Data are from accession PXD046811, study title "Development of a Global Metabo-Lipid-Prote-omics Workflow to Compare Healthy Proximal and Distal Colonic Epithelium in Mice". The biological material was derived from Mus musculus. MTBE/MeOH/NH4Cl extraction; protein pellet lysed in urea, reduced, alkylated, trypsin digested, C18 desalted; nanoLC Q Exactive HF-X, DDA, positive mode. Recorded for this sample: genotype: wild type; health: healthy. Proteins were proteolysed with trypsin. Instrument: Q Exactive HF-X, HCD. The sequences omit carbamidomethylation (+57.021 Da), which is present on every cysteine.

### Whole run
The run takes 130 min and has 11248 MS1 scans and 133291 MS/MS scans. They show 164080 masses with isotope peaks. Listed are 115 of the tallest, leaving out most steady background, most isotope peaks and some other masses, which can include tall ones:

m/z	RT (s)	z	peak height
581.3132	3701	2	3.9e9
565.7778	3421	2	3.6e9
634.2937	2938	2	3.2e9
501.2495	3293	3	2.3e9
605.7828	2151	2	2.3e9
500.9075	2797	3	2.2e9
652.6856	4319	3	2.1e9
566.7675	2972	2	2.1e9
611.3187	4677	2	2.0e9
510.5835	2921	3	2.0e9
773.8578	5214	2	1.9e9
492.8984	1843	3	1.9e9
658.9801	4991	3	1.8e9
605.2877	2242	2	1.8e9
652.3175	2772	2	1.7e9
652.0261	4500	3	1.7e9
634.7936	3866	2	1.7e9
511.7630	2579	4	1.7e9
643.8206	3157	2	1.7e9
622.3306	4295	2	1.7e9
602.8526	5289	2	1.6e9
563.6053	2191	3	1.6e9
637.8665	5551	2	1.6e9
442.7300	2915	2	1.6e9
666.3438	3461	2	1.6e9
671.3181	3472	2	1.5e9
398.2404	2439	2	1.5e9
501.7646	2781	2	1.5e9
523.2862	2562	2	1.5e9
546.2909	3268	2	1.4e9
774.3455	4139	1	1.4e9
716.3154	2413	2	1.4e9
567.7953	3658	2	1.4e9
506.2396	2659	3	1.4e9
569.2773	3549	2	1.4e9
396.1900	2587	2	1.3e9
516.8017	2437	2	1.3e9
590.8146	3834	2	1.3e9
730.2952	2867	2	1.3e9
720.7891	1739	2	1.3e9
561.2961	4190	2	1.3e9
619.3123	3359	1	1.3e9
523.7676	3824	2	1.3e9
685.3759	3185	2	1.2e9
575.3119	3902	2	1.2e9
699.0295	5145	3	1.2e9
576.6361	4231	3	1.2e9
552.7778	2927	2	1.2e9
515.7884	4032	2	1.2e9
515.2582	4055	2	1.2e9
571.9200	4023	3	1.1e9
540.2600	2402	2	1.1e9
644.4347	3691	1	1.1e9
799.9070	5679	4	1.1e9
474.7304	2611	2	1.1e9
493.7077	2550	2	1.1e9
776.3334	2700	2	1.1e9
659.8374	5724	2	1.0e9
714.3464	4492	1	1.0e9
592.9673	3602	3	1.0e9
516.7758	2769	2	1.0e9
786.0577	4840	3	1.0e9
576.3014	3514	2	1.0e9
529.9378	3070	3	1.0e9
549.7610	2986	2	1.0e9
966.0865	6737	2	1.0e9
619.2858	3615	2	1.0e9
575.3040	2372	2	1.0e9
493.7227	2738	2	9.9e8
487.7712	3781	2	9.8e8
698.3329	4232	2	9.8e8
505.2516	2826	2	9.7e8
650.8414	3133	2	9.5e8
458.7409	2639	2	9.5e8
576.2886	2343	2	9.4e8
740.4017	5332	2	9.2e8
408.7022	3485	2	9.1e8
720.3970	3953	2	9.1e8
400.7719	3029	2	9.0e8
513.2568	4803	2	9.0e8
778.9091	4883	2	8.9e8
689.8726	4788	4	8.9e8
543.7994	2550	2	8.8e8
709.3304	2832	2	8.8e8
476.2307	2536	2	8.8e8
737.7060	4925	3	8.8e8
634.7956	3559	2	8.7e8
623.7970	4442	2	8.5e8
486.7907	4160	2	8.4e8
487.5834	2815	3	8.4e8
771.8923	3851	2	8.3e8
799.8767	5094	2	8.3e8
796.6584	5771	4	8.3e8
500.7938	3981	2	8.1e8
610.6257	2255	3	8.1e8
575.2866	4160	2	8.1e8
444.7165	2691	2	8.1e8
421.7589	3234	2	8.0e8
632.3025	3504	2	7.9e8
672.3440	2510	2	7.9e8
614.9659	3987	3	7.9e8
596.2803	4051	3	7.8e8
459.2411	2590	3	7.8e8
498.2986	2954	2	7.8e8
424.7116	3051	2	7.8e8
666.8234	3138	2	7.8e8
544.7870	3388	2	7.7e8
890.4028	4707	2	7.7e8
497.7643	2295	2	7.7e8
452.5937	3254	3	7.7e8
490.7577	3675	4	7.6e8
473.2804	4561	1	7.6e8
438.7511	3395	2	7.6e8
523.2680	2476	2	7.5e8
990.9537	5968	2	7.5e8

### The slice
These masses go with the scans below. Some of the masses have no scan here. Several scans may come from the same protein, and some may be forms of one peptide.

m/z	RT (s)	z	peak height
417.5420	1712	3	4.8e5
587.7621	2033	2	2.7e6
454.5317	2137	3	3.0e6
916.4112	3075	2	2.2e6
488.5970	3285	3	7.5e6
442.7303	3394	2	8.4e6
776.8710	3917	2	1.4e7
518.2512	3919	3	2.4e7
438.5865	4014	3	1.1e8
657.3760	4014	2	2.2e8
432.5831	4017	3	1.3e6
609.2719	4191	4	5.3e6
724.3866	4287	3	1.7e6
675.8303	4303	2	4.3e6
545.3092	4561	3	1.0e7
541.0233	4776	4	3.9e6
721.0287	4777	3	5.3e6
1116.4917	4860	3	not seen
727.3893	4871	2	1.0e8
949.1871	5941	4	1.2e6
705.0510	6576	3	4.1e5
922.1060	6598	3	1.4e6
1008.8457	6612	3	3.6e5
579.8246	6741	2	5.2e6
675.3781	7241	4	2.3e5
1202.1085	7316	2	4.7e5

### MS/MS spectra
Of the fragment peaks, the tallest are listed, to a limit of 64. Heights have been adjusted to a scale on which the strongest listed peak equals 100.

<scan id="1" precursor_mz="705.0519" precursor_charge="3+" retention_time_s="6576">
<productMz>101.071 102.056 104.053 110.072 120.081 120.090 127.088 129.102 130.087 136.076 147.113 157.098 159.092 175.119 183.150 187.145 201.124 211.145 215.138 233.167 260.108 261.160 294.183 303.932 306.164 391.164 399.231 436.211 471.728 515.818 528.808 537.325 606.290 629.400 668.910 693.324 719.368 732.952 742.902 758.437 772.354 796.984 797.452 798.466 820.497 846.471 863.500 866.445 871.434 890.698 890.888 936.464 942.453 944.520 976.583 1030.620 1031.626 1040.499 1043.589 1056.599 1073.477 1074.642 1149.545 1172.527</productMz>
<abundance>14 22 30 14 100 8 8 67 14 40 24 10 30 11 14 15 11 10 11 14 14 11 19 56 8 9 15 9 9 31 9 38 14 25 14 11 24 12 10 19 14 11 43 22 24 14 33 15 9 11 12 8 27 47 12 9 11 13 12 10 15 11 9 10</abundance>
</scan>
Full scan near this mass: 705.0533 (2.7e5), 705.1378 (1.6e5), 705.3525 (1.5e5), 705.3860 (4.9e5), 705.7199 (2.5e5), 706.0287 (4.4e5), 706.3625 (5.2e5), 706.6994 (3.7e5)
Peak labels: 120.081 [imm F], 129.102 [y1-18], 537.325 [y9^2+], 863.500 [y7], 719.368 [b6], 147.113 [y1], 294.183 [y2], 866.445 [b7], 846.471 [y7-17], 101.071 [imm Q], 130.087 [y1-17], 606.290 [b5], 1040.499 [b9], 976.583 [y8], 1056.599 [y9-17], 528.808 [y9-17^2+], 391.164 [DFQ internal]
Best candidate: SKDFQLFSSPLGK[Carbamyl]DLLFK, probability 40%

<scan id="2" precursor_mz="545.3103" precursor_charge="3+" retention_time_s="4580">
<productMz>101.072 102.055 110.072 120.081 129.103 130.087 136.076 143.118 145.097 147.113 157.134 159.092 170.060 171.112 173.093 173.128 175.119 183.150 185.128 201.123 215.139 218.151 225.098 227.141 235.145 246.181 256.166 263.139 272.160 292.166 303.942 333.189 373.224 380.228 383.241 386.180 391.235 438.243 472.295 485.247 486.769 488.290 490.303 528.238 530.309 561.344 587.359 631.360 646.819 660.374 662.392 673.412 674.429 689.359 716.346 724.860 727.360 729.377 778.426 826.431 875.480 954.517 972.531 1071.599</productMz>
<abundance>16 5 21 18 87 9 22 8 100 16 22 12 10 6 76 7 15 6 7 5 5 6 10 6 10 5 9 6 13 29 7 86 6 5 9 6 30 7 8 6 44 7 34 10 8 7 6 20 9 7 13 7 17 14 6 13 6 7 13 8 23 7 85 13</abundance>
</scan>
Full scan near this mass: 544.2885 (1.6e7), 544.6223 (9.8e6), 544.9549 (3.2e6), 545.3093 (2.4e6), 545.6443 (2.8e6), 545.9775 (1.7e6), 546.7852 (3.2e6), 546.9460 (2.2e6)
Peak labels: 145.097 [a2], 129.103 [y1-18], 972.531 [y8], 173.093 [b2], 486.769 [y8^2+], 490.303 [VYKV internal], 391.235 [VYK internal], 292.166 [YK internal], 875.480 [y7], 136.076 [imm Y], 110.072 [imm H], 631.360 [y5], 120.081 [imm F], 147.113 [y1], 778.426 [y6], 662.392 [b6], 272.160 [b3], 1071.599 [y9], 235.145 [VY-28 internal], 130.087 [y1-17], 383.241 [y3], 143.118 [AV-28 internal], 530.309 [y4], 438.243 [y7^2+], 729.377 [PFTFHV internal], 954.517 [y8-18], 488.290 [YKVP internal], 727.360 [PPFTFH internal], 171.112 [AV internal], 386.180 [TFH internal], 263.139 [VY internal], 380.228 [b7^2+], 246.181 [y2]
Best candidate: TAVYKVPPFTFHVK, probability 99%

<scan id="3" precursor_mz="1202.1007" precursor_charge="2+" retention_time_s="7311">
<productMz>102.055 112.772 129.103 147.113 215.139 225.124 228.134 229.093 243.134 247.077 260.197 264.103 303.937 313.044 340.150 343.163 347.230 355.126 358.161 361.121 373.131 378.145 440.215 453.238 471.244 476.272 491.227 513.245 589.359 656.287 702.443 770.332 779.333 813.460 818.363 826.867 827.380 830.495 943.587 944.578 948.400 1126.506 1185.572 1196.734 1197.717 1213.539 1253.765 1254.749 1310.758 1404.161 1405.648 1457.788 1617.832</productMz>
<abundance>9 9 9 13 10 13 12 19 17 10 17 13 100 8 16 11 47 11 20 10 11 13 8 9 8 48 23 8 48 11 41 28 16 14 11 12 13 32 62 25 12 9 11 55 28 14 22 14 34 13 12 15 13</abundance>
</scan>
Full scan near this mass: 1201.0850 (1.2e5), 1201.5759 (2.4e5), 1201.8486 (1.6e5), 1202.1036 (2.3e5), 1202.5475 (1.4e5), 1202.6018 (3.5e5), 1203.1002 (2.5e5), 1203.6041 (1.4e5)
Peak labels: 943.587 [y8], 1196.734 [y11], 476.272 [y4], 589.359 [y5], 347.230 [y3], 702.443 [y6], 1310.758 [y13], 830.495 [y7], 1253.765 [y12], 358.161 [b3], 229.093 [NN internal], 260.197 [y2], 243.134 [b2], 340.150 [b3-18], 1457.788 [y14], 813.460 [y7-17], 147.113 [y1], 1617.832 [y15], 225.124 [b2-18], 215.139 [a2], 453.238 [b4-18], 102.055 [a1], 129.103 [y1-18], 471.244 [b4]
Best candidate: ELDLSNNCM[Oxidation]GGPGVLQLLESLK, probability 99%

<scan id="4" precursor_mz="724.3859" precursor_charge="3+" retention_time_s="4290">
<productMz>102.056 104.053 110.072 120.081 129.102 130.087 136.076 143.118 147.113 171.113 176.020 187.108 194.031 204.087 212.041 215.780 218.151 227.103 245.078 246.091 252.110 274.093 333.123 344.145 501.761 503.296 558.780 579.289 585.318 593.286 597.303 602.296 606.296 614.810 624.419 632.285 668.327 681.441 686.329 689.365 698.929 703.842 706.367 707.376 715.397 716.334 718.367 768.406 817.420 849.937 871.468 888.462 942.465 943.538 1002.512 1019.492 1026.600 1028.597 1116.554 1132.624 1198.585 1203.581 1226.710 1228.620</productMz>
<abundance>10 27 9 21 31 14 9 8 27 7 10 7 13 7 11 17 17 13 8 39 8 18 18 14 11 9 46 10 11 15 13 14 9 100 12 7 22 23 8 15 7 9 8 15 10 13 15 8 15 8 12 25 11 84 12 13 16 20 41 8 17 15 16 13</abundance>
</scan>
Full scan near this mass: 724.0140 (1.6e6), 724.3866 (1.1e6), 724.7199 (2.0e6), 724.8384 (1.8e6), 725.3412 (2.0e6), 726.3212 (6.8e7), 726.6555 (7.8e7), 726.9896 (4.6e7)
Peak labels: 614.810 [y10^2+], 943.538 [b9], 129.102 [y1-18], 104.053 [imm M], 147.113 [y1], 681.441 [b7], 120.081 [imm F], 130.087 [y1-17], 1228.620 [y10], 1002.512 [y8], 624.419 [b6], 871.468 [y7], 501.761 [y8^2+], 585.318 [b11^2+], 942.465 [y17-18^2+], 102.056 [imm E], 606.296 [y10-17^2+], 706.367 [b13-17^2+], 849.937 [b15^2+]
Best candidate: RILAGLGFDPEMQNRPTQK, probability 90%

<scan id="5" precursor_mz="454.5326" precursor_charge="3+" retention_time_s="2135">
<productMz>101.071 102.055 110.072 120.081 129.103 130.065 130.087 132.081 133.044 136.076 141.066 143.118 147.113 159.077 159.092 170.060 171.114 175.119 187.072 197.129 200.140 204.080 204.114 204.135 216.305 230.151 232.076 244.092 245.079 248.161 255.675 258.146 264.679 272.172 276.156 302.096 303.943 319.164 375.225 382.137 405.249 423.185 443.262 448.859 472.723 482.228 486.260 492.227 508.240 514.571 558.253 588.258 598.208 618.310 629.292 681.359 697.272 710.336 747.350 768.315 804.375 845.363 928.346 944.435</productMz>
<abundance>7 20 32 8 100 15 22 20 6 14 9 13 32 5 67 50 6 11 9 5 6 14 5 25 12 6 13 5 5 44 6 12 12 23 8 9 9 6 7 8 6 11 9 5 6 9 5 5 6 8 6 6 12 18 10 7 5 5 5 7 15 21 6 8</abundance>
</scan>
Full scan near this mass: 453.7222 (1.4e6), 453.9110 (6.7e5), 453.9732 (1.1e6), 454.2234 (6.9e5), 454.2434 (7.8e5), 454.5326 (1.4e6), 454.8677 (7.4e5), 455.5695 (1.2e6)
Peak labels: 129.103 [y1-18], 159.092 [imm W], 248.161 [y2], 147.113 [y1], 110.072 [imm H], 130.087 [y1-17], 845.363 [y7], 102.055 [imm E], 258.146 [AVS internal], 423.185 [y7^2+], 629.292 [y5], 944.435 [y8], 382.137 [HEN[Deamidated] internal], 588.258 [y10^2+], 133.044 [imm C(cam)], 472.723 [y8^2+], 230.151 [y2-18], 508.240 [y9^2+], 448.859 [precursor-17^3+], 492.227 [y4]
Best candidate: WCAVSEHEN[Deamidated]TK, probability 99%

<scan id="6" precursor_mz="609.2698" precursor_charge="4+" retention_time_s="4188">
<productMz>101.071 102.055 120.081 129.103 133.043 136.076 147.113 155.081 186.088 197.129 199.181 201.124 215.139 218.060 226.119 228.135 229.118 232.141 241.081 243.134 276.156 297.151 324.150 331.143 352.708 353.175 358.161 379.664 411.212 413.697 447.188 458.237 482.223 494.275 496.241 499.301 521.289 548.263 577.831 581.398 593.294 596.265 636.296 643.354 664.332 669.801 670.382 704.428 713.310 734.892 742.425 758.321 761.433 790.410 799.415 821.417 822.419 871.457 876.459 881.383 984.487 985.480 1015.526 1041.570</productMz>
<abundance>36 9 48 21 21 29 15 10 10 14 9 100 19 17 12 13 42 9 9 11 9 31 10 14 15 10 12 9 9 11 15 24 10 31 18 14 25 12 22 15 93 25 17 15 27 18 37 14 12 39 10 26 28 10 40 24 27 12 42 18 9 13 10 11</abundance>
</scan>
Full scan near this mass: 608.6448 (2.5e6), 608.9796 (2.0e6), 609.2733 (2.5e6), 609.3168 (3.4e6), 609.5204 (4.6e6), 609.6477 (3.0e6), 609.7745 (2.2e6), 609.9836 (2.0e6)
Peak labels: 593.294 [y5], 120.081 [imm F], 101.071 [imm Q], 297.151 [y5^2+], 136.076 [imm Y], 664.332 [y6], 596.265 [b9^2+], 129.103 [y1-18], 133.043 [imm C(cam)], 881.383 [y8], 669.801 [b10^2+], 496.241 [y4], 636.296 [b5-17], 147.113 [y1], 447.188 [PGYE internal], 228.135 [b2], 226.119 [APG internal], 102.055 [imm E], 276.156 [y2]
Best candidate: INHCKFDEFFSQGCAPGYEK, probability 99%

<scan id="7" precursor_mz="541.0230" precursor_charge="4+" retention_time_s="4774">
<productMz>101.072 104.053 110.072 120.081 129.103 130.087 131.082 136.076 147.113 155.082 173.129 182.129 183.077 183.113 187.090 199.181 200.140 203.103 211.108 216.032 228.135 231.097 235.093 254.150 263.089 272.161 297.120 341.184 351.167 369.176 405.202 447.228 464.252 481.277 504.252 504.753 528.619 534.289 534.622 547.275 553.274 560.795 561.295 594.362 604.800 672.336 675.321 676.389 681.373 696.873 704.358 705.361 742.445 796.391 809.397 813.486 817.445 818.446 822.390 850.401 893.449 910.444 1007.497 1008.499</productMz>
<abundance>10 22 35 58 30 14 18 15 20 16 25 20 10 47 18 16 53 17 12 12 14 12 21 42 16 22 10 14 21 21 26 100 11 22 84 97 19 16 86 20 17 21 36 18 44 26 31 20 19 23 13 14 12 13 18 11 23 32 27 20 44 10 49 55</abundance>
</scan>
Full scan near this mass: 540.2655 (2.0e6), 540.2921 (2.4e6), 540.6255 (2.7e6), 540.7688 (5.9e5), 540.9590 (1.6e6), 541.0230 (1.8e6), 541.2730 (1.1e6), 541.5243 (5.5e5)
Peak labels: 447.228 [y7^2+], 120.081 [imm F], 1007.497 [y17-18^2+], 604.800 [y10^2+], 893.449 [y7], 110.072 [imm H], 675.321 [b6-18], 822.390 [b7-18], 547.275 [y9^2+], 681.373 [y5], 553.274 [y4], 136.076 [imm Y], 341.184 [y5^2+], 796.391 [y6], 183.077 [b2-18], 297.120 [b3-18], 101.072 [imm Q]
Best candidate: EANIHQFIDSLPDKYNTR, probability 90%

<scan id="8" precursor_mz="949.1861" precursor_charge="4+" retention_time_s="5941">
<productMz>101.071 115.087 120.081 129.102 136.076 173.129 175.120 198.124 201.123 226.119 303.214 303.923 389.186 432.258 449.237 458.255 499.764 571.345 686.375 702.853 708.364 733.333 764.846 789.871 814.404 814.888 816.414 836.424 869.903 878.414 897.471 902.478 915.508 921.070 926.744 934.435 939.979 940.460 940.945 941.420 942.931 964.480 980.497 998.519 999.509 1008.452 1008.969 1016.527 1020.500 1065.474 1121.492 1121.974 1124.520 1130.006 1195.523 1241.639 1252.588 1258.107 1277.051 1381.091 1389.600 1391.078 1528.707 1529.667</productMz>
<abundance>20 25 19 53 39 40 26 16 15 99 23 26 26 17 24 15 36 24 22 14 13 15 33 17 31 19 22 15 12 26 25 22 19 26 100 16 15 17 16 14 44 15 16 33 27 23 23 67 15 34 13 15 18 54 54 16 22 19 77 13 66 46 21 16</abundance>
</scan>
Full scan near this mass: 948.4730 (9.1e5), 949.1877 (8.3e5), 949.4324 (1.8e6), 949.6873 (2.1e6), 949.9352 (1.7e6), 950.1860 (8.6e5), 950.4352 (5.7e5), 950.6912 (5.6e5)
Peak labels: 926.744 [y21^3+], 226.119 [PQ internal], 1277.051 [y19^2+], 1016.527 [b9], 1389.600 [y21^2+], 1195.523 [y18^2+], 1130.006 [y17^2+], 942.931 [y14^2+], 173.129 [a2], 136.076 [imm Y], 499.764 [b9-18^2+], 1065.474 [y16^2+], 764.846 [y11^2+], 998.519 [b9-18], 999.509 [b9-17], 175.120 [y1], 878.414 [y13^2+], 897.471 [b8-18], 449.237 [b8-18^2+], 571.345 [b5], 303.214 [y2], 1008.452 [y15^2+], 686.375 [b6], 1252.588 [y9], 1528.707 [y11], 101.071 [imm Q], 120.081 [imm F], 1124.520 [y8], 432.258 [y3], 934.435 [y14-17^2+], 198.124 [PQ-28 internal], 1241.639 [b11], 458.255 [b4], 964.480 [y7], 201.123 [b2], 836.424 [y6], 702.853 [b12^2+], 1121.492 [y17-17^2+], 708.364 [y5], 1381.091 [y21-17^2+], 869.903 [y13-17^2+]
Best candidate: SLKELDQTTPQYMENMEQVFEQCQQFEEKR, probability 99%

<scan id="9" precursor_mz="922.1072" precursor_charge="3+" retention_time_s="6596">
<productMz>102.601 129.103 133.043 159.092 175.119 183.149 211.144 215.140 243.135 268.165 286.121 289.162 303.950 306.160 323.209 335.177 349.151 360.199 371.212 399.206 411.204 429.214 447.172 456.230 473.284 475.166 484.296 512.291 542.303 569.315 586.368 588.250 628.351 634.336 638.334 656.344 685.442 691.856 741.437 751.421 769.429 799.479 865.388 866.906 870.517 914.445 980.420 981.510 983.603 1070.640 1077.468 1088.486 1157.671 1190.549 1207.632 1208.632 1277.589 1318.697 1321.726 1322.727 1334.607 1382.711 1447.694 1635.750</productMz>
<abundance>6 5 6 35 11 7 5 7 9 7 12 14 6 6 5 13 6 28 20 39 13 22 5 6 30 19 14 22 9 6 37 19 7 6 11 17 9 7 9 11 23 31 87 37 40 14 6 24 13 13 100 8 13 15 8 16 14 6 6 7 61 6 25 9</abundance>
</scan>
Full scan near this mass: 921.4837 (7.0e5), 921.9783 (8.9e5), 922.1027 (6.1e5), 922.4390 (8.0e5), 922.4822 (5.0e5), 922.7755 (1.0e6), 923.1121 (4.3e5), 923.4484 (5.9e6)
Peak labels: 870.517 [y8], 586.368 [y5], 159.092 [imm W], 799.479 [y7], 473.284 [y4], 360.199 [y3], 429.214 [b3], 289.162 [y2], 983.603 [y9], 1070.640 [y10], 1157.671 [y11], 411.204 [b3-18], 175.119 [y1], 542.303 [b4], 685.442 [y6], 243.135 [b2], 215.140 [a2], 133.043 [imm C(cam)]
Best candidate: ELWLGDCDVTNSGCSSLANVLLANR, probability 99%

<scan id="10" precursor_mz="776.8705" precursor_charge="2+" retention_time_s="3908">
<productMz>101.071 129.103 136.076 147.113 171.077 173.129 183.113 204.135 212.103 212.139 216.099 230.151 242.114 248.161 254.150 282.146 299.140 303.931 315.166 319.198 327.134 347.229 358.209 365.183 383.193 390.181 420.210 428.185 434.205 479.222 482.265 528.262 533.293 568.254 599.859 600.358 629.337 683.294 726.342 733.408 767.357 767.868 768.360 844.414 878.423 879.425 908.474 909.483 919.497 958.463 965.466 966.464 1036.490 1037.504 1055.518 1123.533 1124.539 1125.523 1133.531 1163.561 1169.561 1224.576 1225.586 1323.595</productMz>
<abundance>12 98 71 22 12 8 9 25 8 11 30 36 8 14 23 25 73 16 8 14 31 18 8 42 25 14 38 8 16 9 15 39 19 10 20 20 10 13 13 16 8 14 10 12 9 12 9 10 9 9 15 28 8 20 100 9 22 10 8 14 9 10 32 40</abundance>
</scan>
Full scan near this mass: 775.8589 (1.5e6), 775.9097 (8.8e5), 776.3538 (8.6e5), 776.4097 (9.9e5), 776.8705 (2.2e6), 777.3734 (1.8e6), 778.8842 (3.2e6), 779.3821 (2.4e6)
Peak labels: 129.103 [y1-18], 1323.595 [y11], 420.210 [y4], 230.151 [b2], 204.135 [y2], 147.113 [y1], 533.293 [y5], 733.408 [y7], 390.181 [b3], 1163.561 [y10], 767.868 [precursor-18^2+], 726.342 [y12^2+], 212.139 [b2-18], 768.360 [precursor-17^2+], 919.497 [y8], 1133.531 [b9], 315.166 [y3-18]
Best candidate: TKCDEWSIISEGK, probability 99%
Another precursor seems to contribute: YYTSASGDEMVSLK/2 at m/z 775.86, with 327.134 [b2], 347.229 [y3], 428.185 [b3], 965.466 [y9], 1123.533 [y11], 1224.576 [y12]

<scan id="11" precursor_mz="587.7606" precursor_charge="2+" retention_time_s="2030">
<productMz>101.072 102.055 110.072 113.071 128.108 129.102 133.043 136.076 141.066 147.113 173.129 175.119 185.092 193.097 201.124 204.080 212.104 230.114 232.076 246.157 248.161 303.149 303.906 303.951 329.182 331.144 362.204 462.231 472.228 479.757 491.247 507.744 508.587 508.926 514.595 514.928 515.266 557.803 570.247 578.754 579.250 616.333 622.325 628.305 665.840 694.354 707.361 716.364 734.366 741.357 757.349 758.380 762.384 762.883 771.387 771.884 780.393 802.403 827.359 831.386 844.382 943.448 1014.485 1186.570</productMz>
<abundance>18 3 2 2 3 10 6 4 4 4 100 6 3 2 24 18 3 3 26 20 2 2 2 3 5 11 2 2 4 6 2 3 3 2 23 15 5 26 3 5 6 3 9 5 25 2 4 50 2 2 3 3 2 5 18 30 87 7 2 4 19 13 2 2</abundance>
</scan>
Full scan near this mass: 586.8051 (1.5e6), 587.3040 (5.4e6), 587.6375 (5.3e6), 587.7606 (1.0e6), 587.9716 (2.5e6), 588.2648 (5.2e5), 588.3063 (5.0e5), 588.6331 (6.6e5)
Relative to scan 5, this peptide measures about 187.07 Da lighter. The peaks in common include scan 5's y1 and y2. Moved by the same mass: scan 5's y8 to 757.349 (y6 here).
Peak labels: 232.076 [b2], 844.382 [y7], 204.080 [a2], 943.448 [y8], 331.144 [b3], 129.102 [y1-18], 133.043 [a1], 579.250 [precursor-17^2+], 628.305 [y5], 578.754 [precursor-18^2+], 147.113 [y1], 472.228 [y8^2+], 757.349 [y6], 507.744 [y9^2+], 102.055 [imm E], 110.072 [imm H], 491.247 [y4], 303.149 [a3], 1014.485 [y9], 248.161 [y2], 362.204 [y3], 827.359 [y7-17]
Best candidate: CAVSEHENTK, probability 99%

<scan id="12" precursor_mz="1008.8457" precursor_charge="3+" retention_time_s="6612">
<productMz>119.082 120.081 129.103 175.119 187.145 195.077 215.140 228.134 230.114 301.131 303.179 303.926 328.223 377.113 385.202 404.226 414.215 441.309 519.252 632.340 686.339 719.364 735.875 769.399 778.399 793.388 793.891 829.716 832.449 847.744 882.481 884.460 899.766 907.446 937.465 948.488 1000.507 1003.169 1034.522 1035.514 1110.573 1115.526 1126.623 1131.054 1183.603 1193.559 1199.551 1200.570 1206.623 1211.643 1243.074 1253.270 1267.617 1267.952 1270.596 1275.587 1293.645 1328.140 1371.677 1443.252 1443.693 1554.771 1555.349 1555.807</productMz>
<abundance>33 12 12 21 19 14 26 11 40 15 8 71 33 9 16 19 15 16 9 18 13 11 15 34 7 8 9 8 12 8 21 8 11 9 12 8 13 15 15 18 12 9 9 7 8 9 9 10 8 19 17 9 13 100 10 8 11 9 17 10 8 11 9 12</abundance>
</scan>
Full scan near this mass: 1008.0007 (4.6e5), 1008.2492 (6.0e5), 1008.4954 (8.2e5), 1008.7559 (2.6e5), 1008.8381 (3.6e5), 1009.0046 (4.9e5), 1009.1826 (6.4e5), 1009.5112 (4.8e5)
Peak labels: 769.399 [y6], 328.223 [b3], 215.140 [b2], 882.481 [y7], 175.119 [y1], 1211.643 [b11], 187.145 [a2], 404.226 [y3], 632.340 [y5], 1371.677 [y11], 1243.074 [y21^2+], 441.309 [b4], 385.202 [y6^2+], 735.875 [y12^2+], 1003.169 [precursor-17^3+], 686.339 [y11^2+], 120.081 [imm F], 937.465 [y24^3+], 899.766 [y23^3+], 1554.771 [b14], 907.446 [b16^2+], 519.252 [y4], 377.113 [CTD internal], 793.891 [y13^2+ 13C], 1199.551 [y20^2+], 793.388 [y13^2+], 303.179 [y2]
Best candidate: TLLIVSHDQGFLDDVCTDIIHLDTQR, probability 99%

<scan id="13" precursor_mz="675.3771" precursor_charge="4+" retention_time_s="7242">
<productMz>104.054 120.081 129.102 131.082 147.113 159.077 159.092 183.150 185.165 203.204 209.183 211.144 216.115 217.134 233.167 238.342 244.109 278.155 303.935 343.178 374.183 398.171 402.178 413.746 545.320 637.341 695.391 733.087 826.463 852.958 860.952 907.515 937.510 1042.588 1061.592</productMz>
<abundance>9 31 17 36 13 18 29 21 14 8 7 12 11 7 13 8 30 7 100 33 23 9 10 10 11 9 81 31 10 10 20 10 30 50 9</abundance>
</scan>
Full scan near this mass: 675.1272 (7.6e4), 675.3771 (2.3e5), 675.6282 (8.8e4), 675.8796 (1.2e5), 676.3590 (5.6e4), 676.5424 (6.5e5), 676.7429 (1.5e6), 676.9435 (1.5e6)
Peak labels: 695.391 [y18^3+], 1042.588 [y18^2+], 131.082 [a2], 343.178 [GWV internal], 120.081 [imm F], 733.087 [y19^3+], 244.109 [GW internal], 937.510 [y16^2+], 159.092 [imm W], 374.183 [a4], 183.150 [IP-28 internal], 159.077 [b2], 129.102 [y1-18], 147.113 [y1], 211.144 [IP internal], 216.115 [GW-28 internal], 402.178 [b4], 413.746 [y7^2+], 278.155 [y5-18^2+]
Best candidate: SAGWVIPIGLLFCKLSEPRSPLEK as its M+1 isotope, probability 90%

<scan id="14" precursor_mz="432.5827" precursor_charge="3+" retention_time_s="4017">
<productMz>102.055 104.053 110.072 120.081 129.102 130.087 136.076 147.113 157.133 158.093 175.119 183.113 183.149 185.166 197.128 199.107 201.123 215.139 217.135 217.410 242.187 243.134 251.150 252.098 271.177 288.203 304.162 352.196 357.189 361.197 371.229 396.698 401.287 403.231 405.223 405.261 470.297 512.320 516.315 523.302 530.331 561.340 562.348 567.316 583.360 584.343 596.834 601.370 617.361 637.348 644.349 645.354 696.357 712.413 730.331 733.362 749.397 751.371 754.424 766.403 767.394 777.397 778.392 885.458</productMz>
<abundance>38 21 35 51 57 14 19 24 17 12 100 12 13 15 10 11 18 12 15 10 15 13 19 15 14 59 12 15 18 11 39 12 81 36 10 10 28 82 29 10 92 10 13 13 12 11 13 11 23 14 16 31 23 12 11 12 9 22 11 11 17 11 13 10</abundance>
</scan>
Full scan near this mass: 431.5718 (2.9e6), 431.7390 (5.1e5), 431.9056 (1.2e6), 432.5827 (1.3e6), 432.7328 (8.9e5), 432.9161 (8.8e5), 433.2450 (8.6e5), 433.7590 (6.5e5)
Peak labels: none made
Best candidate: no peptide assigned

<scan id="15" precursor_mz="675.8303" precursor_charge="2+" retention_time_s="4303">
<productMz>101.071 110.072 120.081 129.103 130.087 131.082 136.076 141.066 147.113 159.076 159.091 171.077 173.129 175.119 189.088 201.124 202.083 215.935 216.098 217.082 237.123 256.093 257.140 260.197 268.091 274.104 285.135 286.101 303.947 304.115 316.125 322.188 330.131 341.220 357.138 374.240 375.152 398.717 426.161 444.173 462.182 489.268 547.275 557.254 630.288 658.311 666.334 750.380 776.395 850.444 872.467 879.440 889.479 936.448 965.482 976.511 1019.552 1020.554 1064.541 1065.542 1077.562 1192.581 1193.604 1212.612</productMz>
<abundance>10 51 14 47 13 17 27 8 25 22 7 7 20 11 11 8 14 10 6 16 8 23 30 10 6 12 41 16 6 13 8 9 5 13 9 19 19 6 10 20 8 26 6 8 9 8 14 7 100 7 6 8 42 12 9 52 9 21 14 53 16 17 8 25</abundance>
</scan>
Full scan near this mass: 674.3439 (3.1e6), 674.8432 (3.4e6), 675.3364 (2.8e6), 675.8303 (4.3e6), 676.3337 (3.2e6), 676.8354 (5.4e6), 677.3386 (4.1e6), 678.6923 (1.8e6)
Peak labels: 776.395 [y6], 976.511 [y8], 129.103 [y1-18], 889.479 [y7], 489.268 [y4], 147.113 [y1], 256.093 [b3-18], 159.076 [b2], 173.129 [SI-28 internal], 444.173 [b5-18], 374.240 [y3], 375.152 [b4], 131.082 [a2], 1192.581 [y10], 286.101 [SDT-18 internal], 1077.562 [y9], 217.082 [DT internal], 304.115 [SDT internal], 130.087 [y1-17], 274.104 [b3], 189.088 [TS internal], 260.197 [y2], 357.138 [b4-18], 141.066 [b2-18], 201.124 [SI internal], 658.311 [b7-18], 557.254 [b6-18], 462.182 [b5], 159.091 [imm W], 171.077 [TS-18 internal]
Best candidate: ASDTSITWN[Deamidated]NLK, probability 95%

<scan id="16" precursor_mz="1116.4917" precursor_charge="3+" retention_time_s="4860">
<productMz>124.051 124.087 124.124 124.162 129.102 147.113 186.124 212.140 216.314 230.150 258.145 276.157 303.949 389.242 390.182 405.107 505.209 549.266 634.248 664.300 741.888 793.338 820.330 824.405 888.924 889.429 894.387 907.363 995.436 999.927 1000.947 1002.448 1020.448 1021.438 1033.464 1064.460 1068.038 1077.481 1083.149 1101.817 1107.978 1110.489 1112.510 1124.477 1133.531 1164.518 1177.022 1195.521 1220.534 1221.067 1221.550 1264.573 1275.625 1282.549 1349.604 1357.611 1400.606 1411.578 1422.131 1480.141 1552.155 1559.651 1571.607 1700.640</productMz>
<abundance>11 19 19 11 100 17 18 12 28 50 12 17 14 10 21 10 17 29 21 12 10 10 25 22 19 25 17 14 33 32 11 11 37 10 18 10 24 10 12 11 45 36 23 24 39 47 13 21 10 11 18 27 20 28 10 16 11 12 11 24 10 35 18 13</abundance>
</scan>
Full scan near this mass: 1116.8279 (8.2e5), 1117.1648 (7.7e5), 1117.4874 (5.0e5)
Compared with scan 10, this peptide measures about 1794.73 Da heavier. The peaks in common include scan 10's b2, b3, b9 and y1.
Peak labels: 129.102 [y1-18], 230.150 [b2], 1164.518 [y20^2+], 1107.978 [y19^2+], 1133.531 [b9], 1020.448 [b8], 1110.489 [precursor-18^3+], 1559.651 [y26^2+], 995.436 [y8], 999.927 [y17^2+], 549.266 [y4], 1282.549 [y11], 1264.573 [y22^2+], 820.330 [b6], 889.429 [b15^2+ 13C], 1124.477 [y9], 1112.510 [b19^2+], 824.405 [b14^2+], 1195.521 [y10], 390.182 [b3], 634.248 [b5], 888.924 [b15^2+], 186.124 [GK internal], 1571.607 [y13], 1033.464 [b17^2+], 894.387 [y7], 147.113 [y1], 505.209 [b4], 276.157 [y2], 1357.611 [y23^2+], 907.363 [b7], 1177.022 [b20^2+], 1700.640 [y14], 212.140 [b2-18], 664.300 [y5], 1411.578 [y12], 258.145 [y2-18], 1002.448 [b8-18], 1422.131 [y24^2+], 1221.067 [y21^2+], 405.107 [CDE internal], 793.338 [y6], 389.242 [y3], 1349.604 [b11], 1064.460 [y18^2+]
Best candidate: TKCDEWSIISEGKIECESAETTEDCIEK, probability 99%

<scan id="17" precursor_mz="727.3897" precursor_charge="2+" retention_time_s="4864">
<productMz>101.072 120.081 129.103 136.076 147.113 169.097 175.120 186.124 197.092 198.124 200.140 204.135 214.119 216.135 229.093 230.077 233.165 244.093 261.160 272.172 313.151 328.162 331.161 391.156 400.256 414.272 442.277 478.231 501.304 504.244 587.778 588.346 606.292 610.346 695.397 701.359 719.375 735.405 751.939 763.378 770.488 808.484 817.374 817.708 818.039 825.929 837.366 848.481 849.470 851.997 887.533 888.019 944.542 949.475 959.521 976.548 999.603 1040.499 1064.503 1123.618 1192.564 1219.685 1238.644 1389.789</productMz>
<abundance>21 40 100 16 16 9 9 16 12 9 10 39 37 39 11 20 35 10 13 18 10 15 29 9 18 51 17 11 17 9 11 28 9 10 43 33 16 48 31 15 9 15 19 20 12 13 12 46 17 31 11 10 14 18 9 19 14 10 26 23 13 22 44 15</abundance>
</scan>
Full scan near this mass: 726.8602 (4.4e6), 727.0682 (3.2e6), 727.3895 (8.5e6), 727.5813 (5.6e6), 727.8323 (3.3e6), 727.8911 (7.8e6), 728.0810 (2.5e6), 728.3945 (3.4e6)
Peak labels: 129.103 [y1-18], 414.272 [y4], 735.405 [y7], 848.481 [y8], 1238.644 [y11], 120.081 [imm F], 204.135 [y2], 216.135 [b2], 233.165 [LF-28 internal], 701.359 [b6-18], 331.161 [b3], 1123.618 [y10], 101.072 [imm Q], 976.548 [y9], 501.304 [y5], 719.375 [b6], 186.124 [y2-18], 147.113 [y1], 261.160 [LF internal], 478.231 [b4], 1040.499 [b9], 313.151 [b3-18], 959.521 [y9-17], 198.124 [b2-18], 504.244 [DFQL internal], 606.292 [b5]
Best candidate: SKDFQLFSSPLGK, probability 99%

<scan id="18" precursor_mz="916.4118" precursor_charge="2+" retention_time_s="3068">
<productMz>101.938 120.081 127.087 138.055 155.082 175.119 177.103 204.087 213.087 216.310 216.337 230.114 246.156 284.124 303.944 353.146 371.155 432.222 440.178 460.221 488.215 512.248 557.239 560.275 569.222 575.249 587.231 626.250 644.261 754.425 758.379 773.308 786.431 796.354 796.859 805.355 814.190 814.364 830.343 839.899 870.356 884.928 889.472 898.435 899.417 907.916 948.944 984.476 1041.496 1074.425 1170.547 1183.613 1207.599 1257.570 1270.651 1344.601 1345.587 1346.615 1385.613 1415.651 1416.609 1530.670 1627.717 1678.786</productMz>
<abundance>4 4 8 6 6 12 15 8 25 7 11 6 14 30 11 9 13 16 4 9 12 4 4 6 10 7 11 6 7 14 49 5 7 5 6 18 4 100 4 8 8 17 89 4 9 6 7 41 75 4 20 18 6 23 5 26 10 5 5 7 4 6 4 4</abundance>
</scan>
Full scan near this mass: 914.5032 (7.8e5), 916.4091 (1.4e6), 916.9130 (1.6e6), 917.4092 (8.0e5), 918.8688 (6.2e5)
Peak labels: 814.364 [y16^2+], 1041.496 [y10], 758.379 [y7], 984.476 [y9], 284.124 [PDA internal], 1344.601 [y13], 213.087 [PD internal], 1257.570 [y12], 1170.547 [y11], 805.355 [y16-18^2+], 432.222 [y4], 177.103 [a2], 246.156 [y2], 371.155 [PDAS internal], 488.215 [b5], 175.119 [y1], 587.231 [PDASSE internal], 460.221 [a5], 127.087 [GP-28 internal], 1415.651 [y14], 575.249 [b6], 644.261 [b7-18], 230.114 [TQ internal], 155.082 [GP internal], 1530.670 [y15], 560.275 [y5], 773.308 [b8-18], 120.081 [imm F], 512.248 [y10-18^2+], 1074.425 [b11], 1627.717 [y16], 557.239 [b6-18], 830.343 [b9-18]
Best candidate: GFPDASSEGPEPTQGEAR, probability 99%

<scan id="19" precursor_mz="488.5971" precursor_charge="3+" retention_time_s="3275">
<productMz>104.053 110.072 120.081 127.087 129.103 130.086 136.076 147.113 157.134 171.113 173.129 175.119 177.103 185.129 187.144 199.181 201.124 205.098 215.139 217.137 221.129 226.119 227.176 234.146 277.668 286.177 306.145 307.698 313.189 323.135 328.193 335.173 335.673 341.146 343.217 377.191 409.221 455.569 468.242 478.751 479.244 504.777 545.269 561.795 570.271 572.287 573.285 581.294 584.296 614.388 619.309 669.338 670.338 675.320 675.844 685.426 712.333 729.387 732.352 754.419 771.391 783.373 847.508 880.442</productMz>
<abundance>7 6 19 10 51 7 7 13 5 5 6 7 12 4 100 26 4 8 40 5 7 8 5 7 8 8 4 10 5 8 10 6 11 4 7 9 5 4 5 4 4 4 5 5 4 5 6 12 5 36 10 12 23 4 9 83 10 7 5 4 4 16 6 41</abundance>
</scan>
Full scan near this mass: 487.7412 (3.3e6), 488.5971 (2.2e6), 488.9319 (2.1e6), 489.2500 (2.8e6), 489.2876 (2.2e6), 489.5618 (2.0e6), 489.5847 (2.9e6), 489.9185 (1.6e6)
Peak labels: 129.103 [y1-18], 880.442 [y8], 199.181 [a2], 120.081 [imm F], 147.113 [y1], 619.309 [y11^2+], 675.844 [y12^2+], 130.086 [y1-17], 234.146 [y2], 227.176 [b2], 468.242 [y4], 561.795 [y10^2+], 313.189 [KPS internal], 504.777 [y9^2+]
Best candidate: IIDNKPSIDSFSK, probability 99%

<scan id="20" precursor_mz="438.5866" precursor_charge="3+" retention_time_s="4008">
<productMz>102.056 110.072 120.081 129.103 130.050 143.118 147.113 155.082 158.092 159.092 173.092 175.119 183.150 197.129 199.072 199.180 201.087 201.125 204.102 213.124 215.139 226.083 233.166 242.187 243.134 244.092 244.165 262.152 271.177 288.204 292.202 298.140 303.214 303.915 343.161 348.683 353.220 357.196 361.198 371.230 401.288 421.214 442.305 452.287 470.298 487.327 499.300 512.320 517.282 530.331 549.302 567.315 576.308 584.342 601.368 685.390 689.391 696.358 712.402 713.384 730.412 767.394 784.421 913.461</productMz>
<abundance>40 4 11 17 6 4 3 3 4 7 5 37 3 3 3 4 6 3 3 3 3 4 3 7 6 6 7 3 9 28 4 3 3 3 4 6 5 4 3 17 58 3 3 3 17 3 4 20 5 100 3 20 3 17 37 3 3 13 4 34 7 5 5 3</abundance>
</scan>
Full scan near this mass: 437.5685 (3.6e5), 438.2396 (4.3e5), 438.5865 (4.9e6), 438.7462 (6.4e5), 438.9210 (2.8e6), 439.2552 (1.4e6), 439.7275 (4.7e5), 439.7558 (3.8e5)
Peak labels: 530.331 [y4], 401.288 [y3], 102.056 [imm E], 175.119 [y1], 601.368 [y5], 713.384 [b6], 288.204 [y2], 512.320 [y4-18], 567.315 [b5-17], 470.298 [b4], 584.342 [b5], 371.230 [b3], 696.358 [b6-17], 271.177 [y2-17], 730.412 [y6], 242.187 [b2], 244.092 [NE internal], 348.683 [b6-17^2+], 243.134 [LE internal], 201.087 [EA internal], 173.092 [EA-28 internal], 353.220 [b3-18], 784.421 [b7], 767.394 [b7-17], 226.083 [NE-18 internal], 158.092 [y1-17], 712.402 [y6-18], 343.161 [EVN internal], 357.196 [b6^2+], 685.390 [a6], 442.305 [a4], 452.287 [b4-18], 215.139 [LE-28 internal], 913.461 [b8]
Best candidate: KLEVNEAELLR, probability 99%

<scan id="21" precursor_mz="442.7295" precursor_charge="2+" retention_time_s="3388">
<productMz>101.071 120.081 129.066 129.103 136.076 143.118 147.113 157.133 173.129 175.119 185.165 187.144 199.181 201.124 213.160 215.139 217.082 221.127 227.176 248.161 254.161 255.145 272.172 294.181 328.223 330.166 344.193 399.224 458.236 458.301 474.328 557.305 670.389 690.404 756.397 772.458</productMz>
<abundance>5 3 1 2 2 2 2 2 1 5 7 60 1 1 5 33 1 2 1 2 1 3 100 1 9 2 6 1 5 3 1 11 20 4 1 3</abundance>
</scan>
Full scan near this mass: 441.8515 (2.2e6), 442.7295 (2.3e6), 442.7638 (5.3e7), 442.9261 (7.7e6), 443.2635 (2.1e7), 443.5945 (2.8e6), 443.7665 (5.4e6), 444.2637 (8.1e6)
Peak labels: 101.071 [a2], 120.081 [imm F], 129.103 [y1-18], 136.076 [imm Y], 147.113 [y1], 129.066 [b2], 294.181 [y2], 756.397 [y6]
Best candidate: GAAYEVFK, probability 85%
Another precursor seems to contribute: TLLVADPR/2 at m/z 442.76, with 175.119 [y1], 215.139 [b2], 272.172 [y2], 328.223 [b3], 458.236 [y4], 557.305 [y5], 670.389 [y6]

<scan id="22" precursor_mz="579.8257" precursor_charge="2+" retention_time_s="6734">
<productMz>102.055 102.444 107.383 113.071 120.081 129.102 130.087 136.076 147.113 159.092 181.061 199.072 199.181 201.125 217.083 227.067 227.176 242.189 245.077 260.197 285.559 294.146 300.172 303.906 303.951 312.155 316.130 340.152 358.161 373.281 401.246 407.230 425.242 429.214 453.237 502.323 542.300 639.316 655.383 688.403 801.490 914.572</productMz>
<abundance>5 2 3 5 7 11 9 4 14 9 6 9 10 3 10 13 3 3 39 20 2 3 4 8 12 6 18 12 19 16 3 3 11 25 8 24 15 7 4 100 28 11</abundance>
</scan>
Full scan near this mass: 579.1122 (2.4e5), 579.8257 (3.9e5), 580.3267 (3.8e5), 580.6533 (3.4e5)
Peak labels: 688.403 [y5], 245.077 [b2], 801.490 [y6], 429.214 [IWE internal], 502.323 [y4], 260.197 [y2], 358.161 [b3], 316.130 [WE internal], 373.281 [y3], 542.300 [LIWE internal], 147.113 [y1], 227.067 [b2-18], 340.152 [b3-18], 129.102 [y1-18], 914.572 [y7], 217.083 [a2], 199.181 [LI-28 internal], 159.092 [imm W], 130.087 [y1-17], 453.237 [b4-18], 639.316 [b5-18], 102.055 [a1], 300.172 [IW internal], 227.176 [LI internal], 401.246 [y6^2+]
Best candidate: EDLIWEILK, probability 99%

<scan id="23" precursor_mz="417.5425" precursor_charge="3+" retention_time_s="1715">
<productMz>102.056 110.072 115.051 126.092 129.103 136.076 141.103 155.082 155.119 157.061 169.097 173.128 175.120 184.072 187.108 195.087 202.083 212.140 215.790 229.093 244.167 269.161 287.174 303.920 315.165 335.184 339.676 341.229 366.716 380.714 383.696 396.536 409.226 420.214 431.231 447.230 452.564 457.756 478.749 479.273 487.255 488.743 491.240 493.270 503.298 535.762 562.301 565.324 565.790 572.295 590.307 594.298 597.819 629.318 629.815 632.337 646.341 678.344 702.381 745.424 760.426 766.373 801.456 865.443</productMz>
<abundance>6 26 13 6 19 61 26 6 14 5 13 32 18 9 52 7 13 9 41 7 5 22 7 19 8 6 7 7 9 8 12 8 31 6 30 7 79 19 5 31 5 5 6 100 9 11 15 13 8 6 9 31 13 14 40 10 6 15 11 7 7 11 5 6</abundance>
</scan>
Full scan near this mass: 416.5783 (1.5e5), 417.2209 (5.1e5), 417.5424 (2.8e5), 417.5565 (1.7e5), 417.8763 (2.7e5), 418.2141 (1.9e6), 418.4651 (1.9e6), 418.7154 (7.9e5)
Peak labels: 136.076 [imm Y], 175.120 [y1], 535.762 [y9-17^2+], 632.337 [y5], 503.298 [y4], 745.424 [y6], 102.056 [imm E], 487.255 [y8^2+], 478.749 [y8-17^2+]
Best candidate: YNNNLEEAKR, probability 90%

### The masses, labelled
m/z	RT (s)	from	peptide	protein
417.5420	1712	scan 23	YNNNLEEAKR	Abcb1a
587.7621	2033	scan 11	CAVSEHENTK	Tf
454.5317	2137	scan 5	WCAVSEHEN[Deamidated]TK	Tf
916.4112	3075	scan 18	GFPDASSEGPEPTQGEAR	Cavin1
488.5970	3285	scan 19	IIDNKPSIDSFSK	Abcb1a
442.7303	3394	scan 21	GAAYEVFK	Abcb1a
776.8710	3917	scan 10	TKCDEWSIISEGK	Tf
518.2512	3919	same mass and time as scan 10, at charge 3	TKCDEWSIISEGK	Tf
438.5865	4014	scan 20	KLEVNEAELLR	Cavin1
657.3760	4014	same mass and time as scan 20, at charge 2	KLEVNEAELLR	Cavin1
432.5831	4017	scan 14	no label	-
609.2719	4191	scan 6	INHCKFDEFFSQGCAPGYEK	Tf
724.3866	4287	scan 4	RILAGLGFDPEMQNRPTQK	Abcf1
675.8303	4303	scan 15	ASDTSITWN[Deamidated]NLK	Tf
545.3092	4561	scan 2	TAVYKVPPFTFHVK	Cavin1
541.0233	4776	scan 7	EANIHQFIDSLPDKYNTR	Abcb1a (or a close relative)
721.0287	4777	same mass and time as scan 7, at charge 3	EANIHQFIDSLPDKYNTR	Abcb1a (or a close relative)
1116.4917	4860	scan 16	TKCDEWSIISEGKIECESAETTEDCIEK	Tf
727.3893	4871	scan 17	SKDFQLFSSPLGK	Tf
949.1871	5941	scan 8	SLKELDQTTPQYMENMEQVFEQCQQFEEKR	Pacsin2
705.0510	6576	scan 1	SKDFQLFSSPLGK[Carbamyl]DLLFK (only a guess)	Tf, if the peptide is right
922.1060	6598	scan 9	ELWLGDCDVTNSGCSSLANVLLANR	Rnh1
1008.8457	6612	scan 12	TLLIVSHDQGFLDDVCTDIIHLDTQR	Abcf1
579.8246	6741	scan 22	EDLIWEILK	Tf
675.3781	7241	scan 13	SAGWVIPIGLLFCKLSEPRSPLEK as its M+1 isotope	Tf
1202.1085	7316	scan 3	ELDLSNNCM[Oxidation]GGPGVLQLLESLK	Rnh1

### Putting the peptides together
- Scans 2, 18 and 20: 3 peptides of Caveolae-associated protein 1 (Cavin1, O54724). These scans cover residues 15-32, 139-149 and 315-328 of its 392 residues.
- Scans 3 and 9: 2 peptides of Ribonuclease inhibitor (Rnh1, Q91VI7). These scans cover residues 369-393 and 397-418 of its 456 residues.
- Scans 4 and 12: 2 peptides of ATP-binding cassette sub-family F member 1 (Abcf1, Q6P542). These scans cover residues 425-443 and 492-517 of its 837 residues.
- Scans 5, 6, 10, 11, 13, 15, 16, 17 and 22: 9 peptides of Serotransferrin (Tf, Q921I1). These scans cover residues 27-37, 144-167, 279-287, 298-310, 371-398, 456-467 and 493-512 of its 697 residues. Scan 1 may belong here too.
- Scans 7, 19, 21 and 23: 4 peptides of ATP-dependent translocase ABCB1 (Abcb1a, P21447). These scans cover residues 273-282, 356-376 and 1147-1164 of its 1276 residues. 1 of the peptides could also come from a close relative.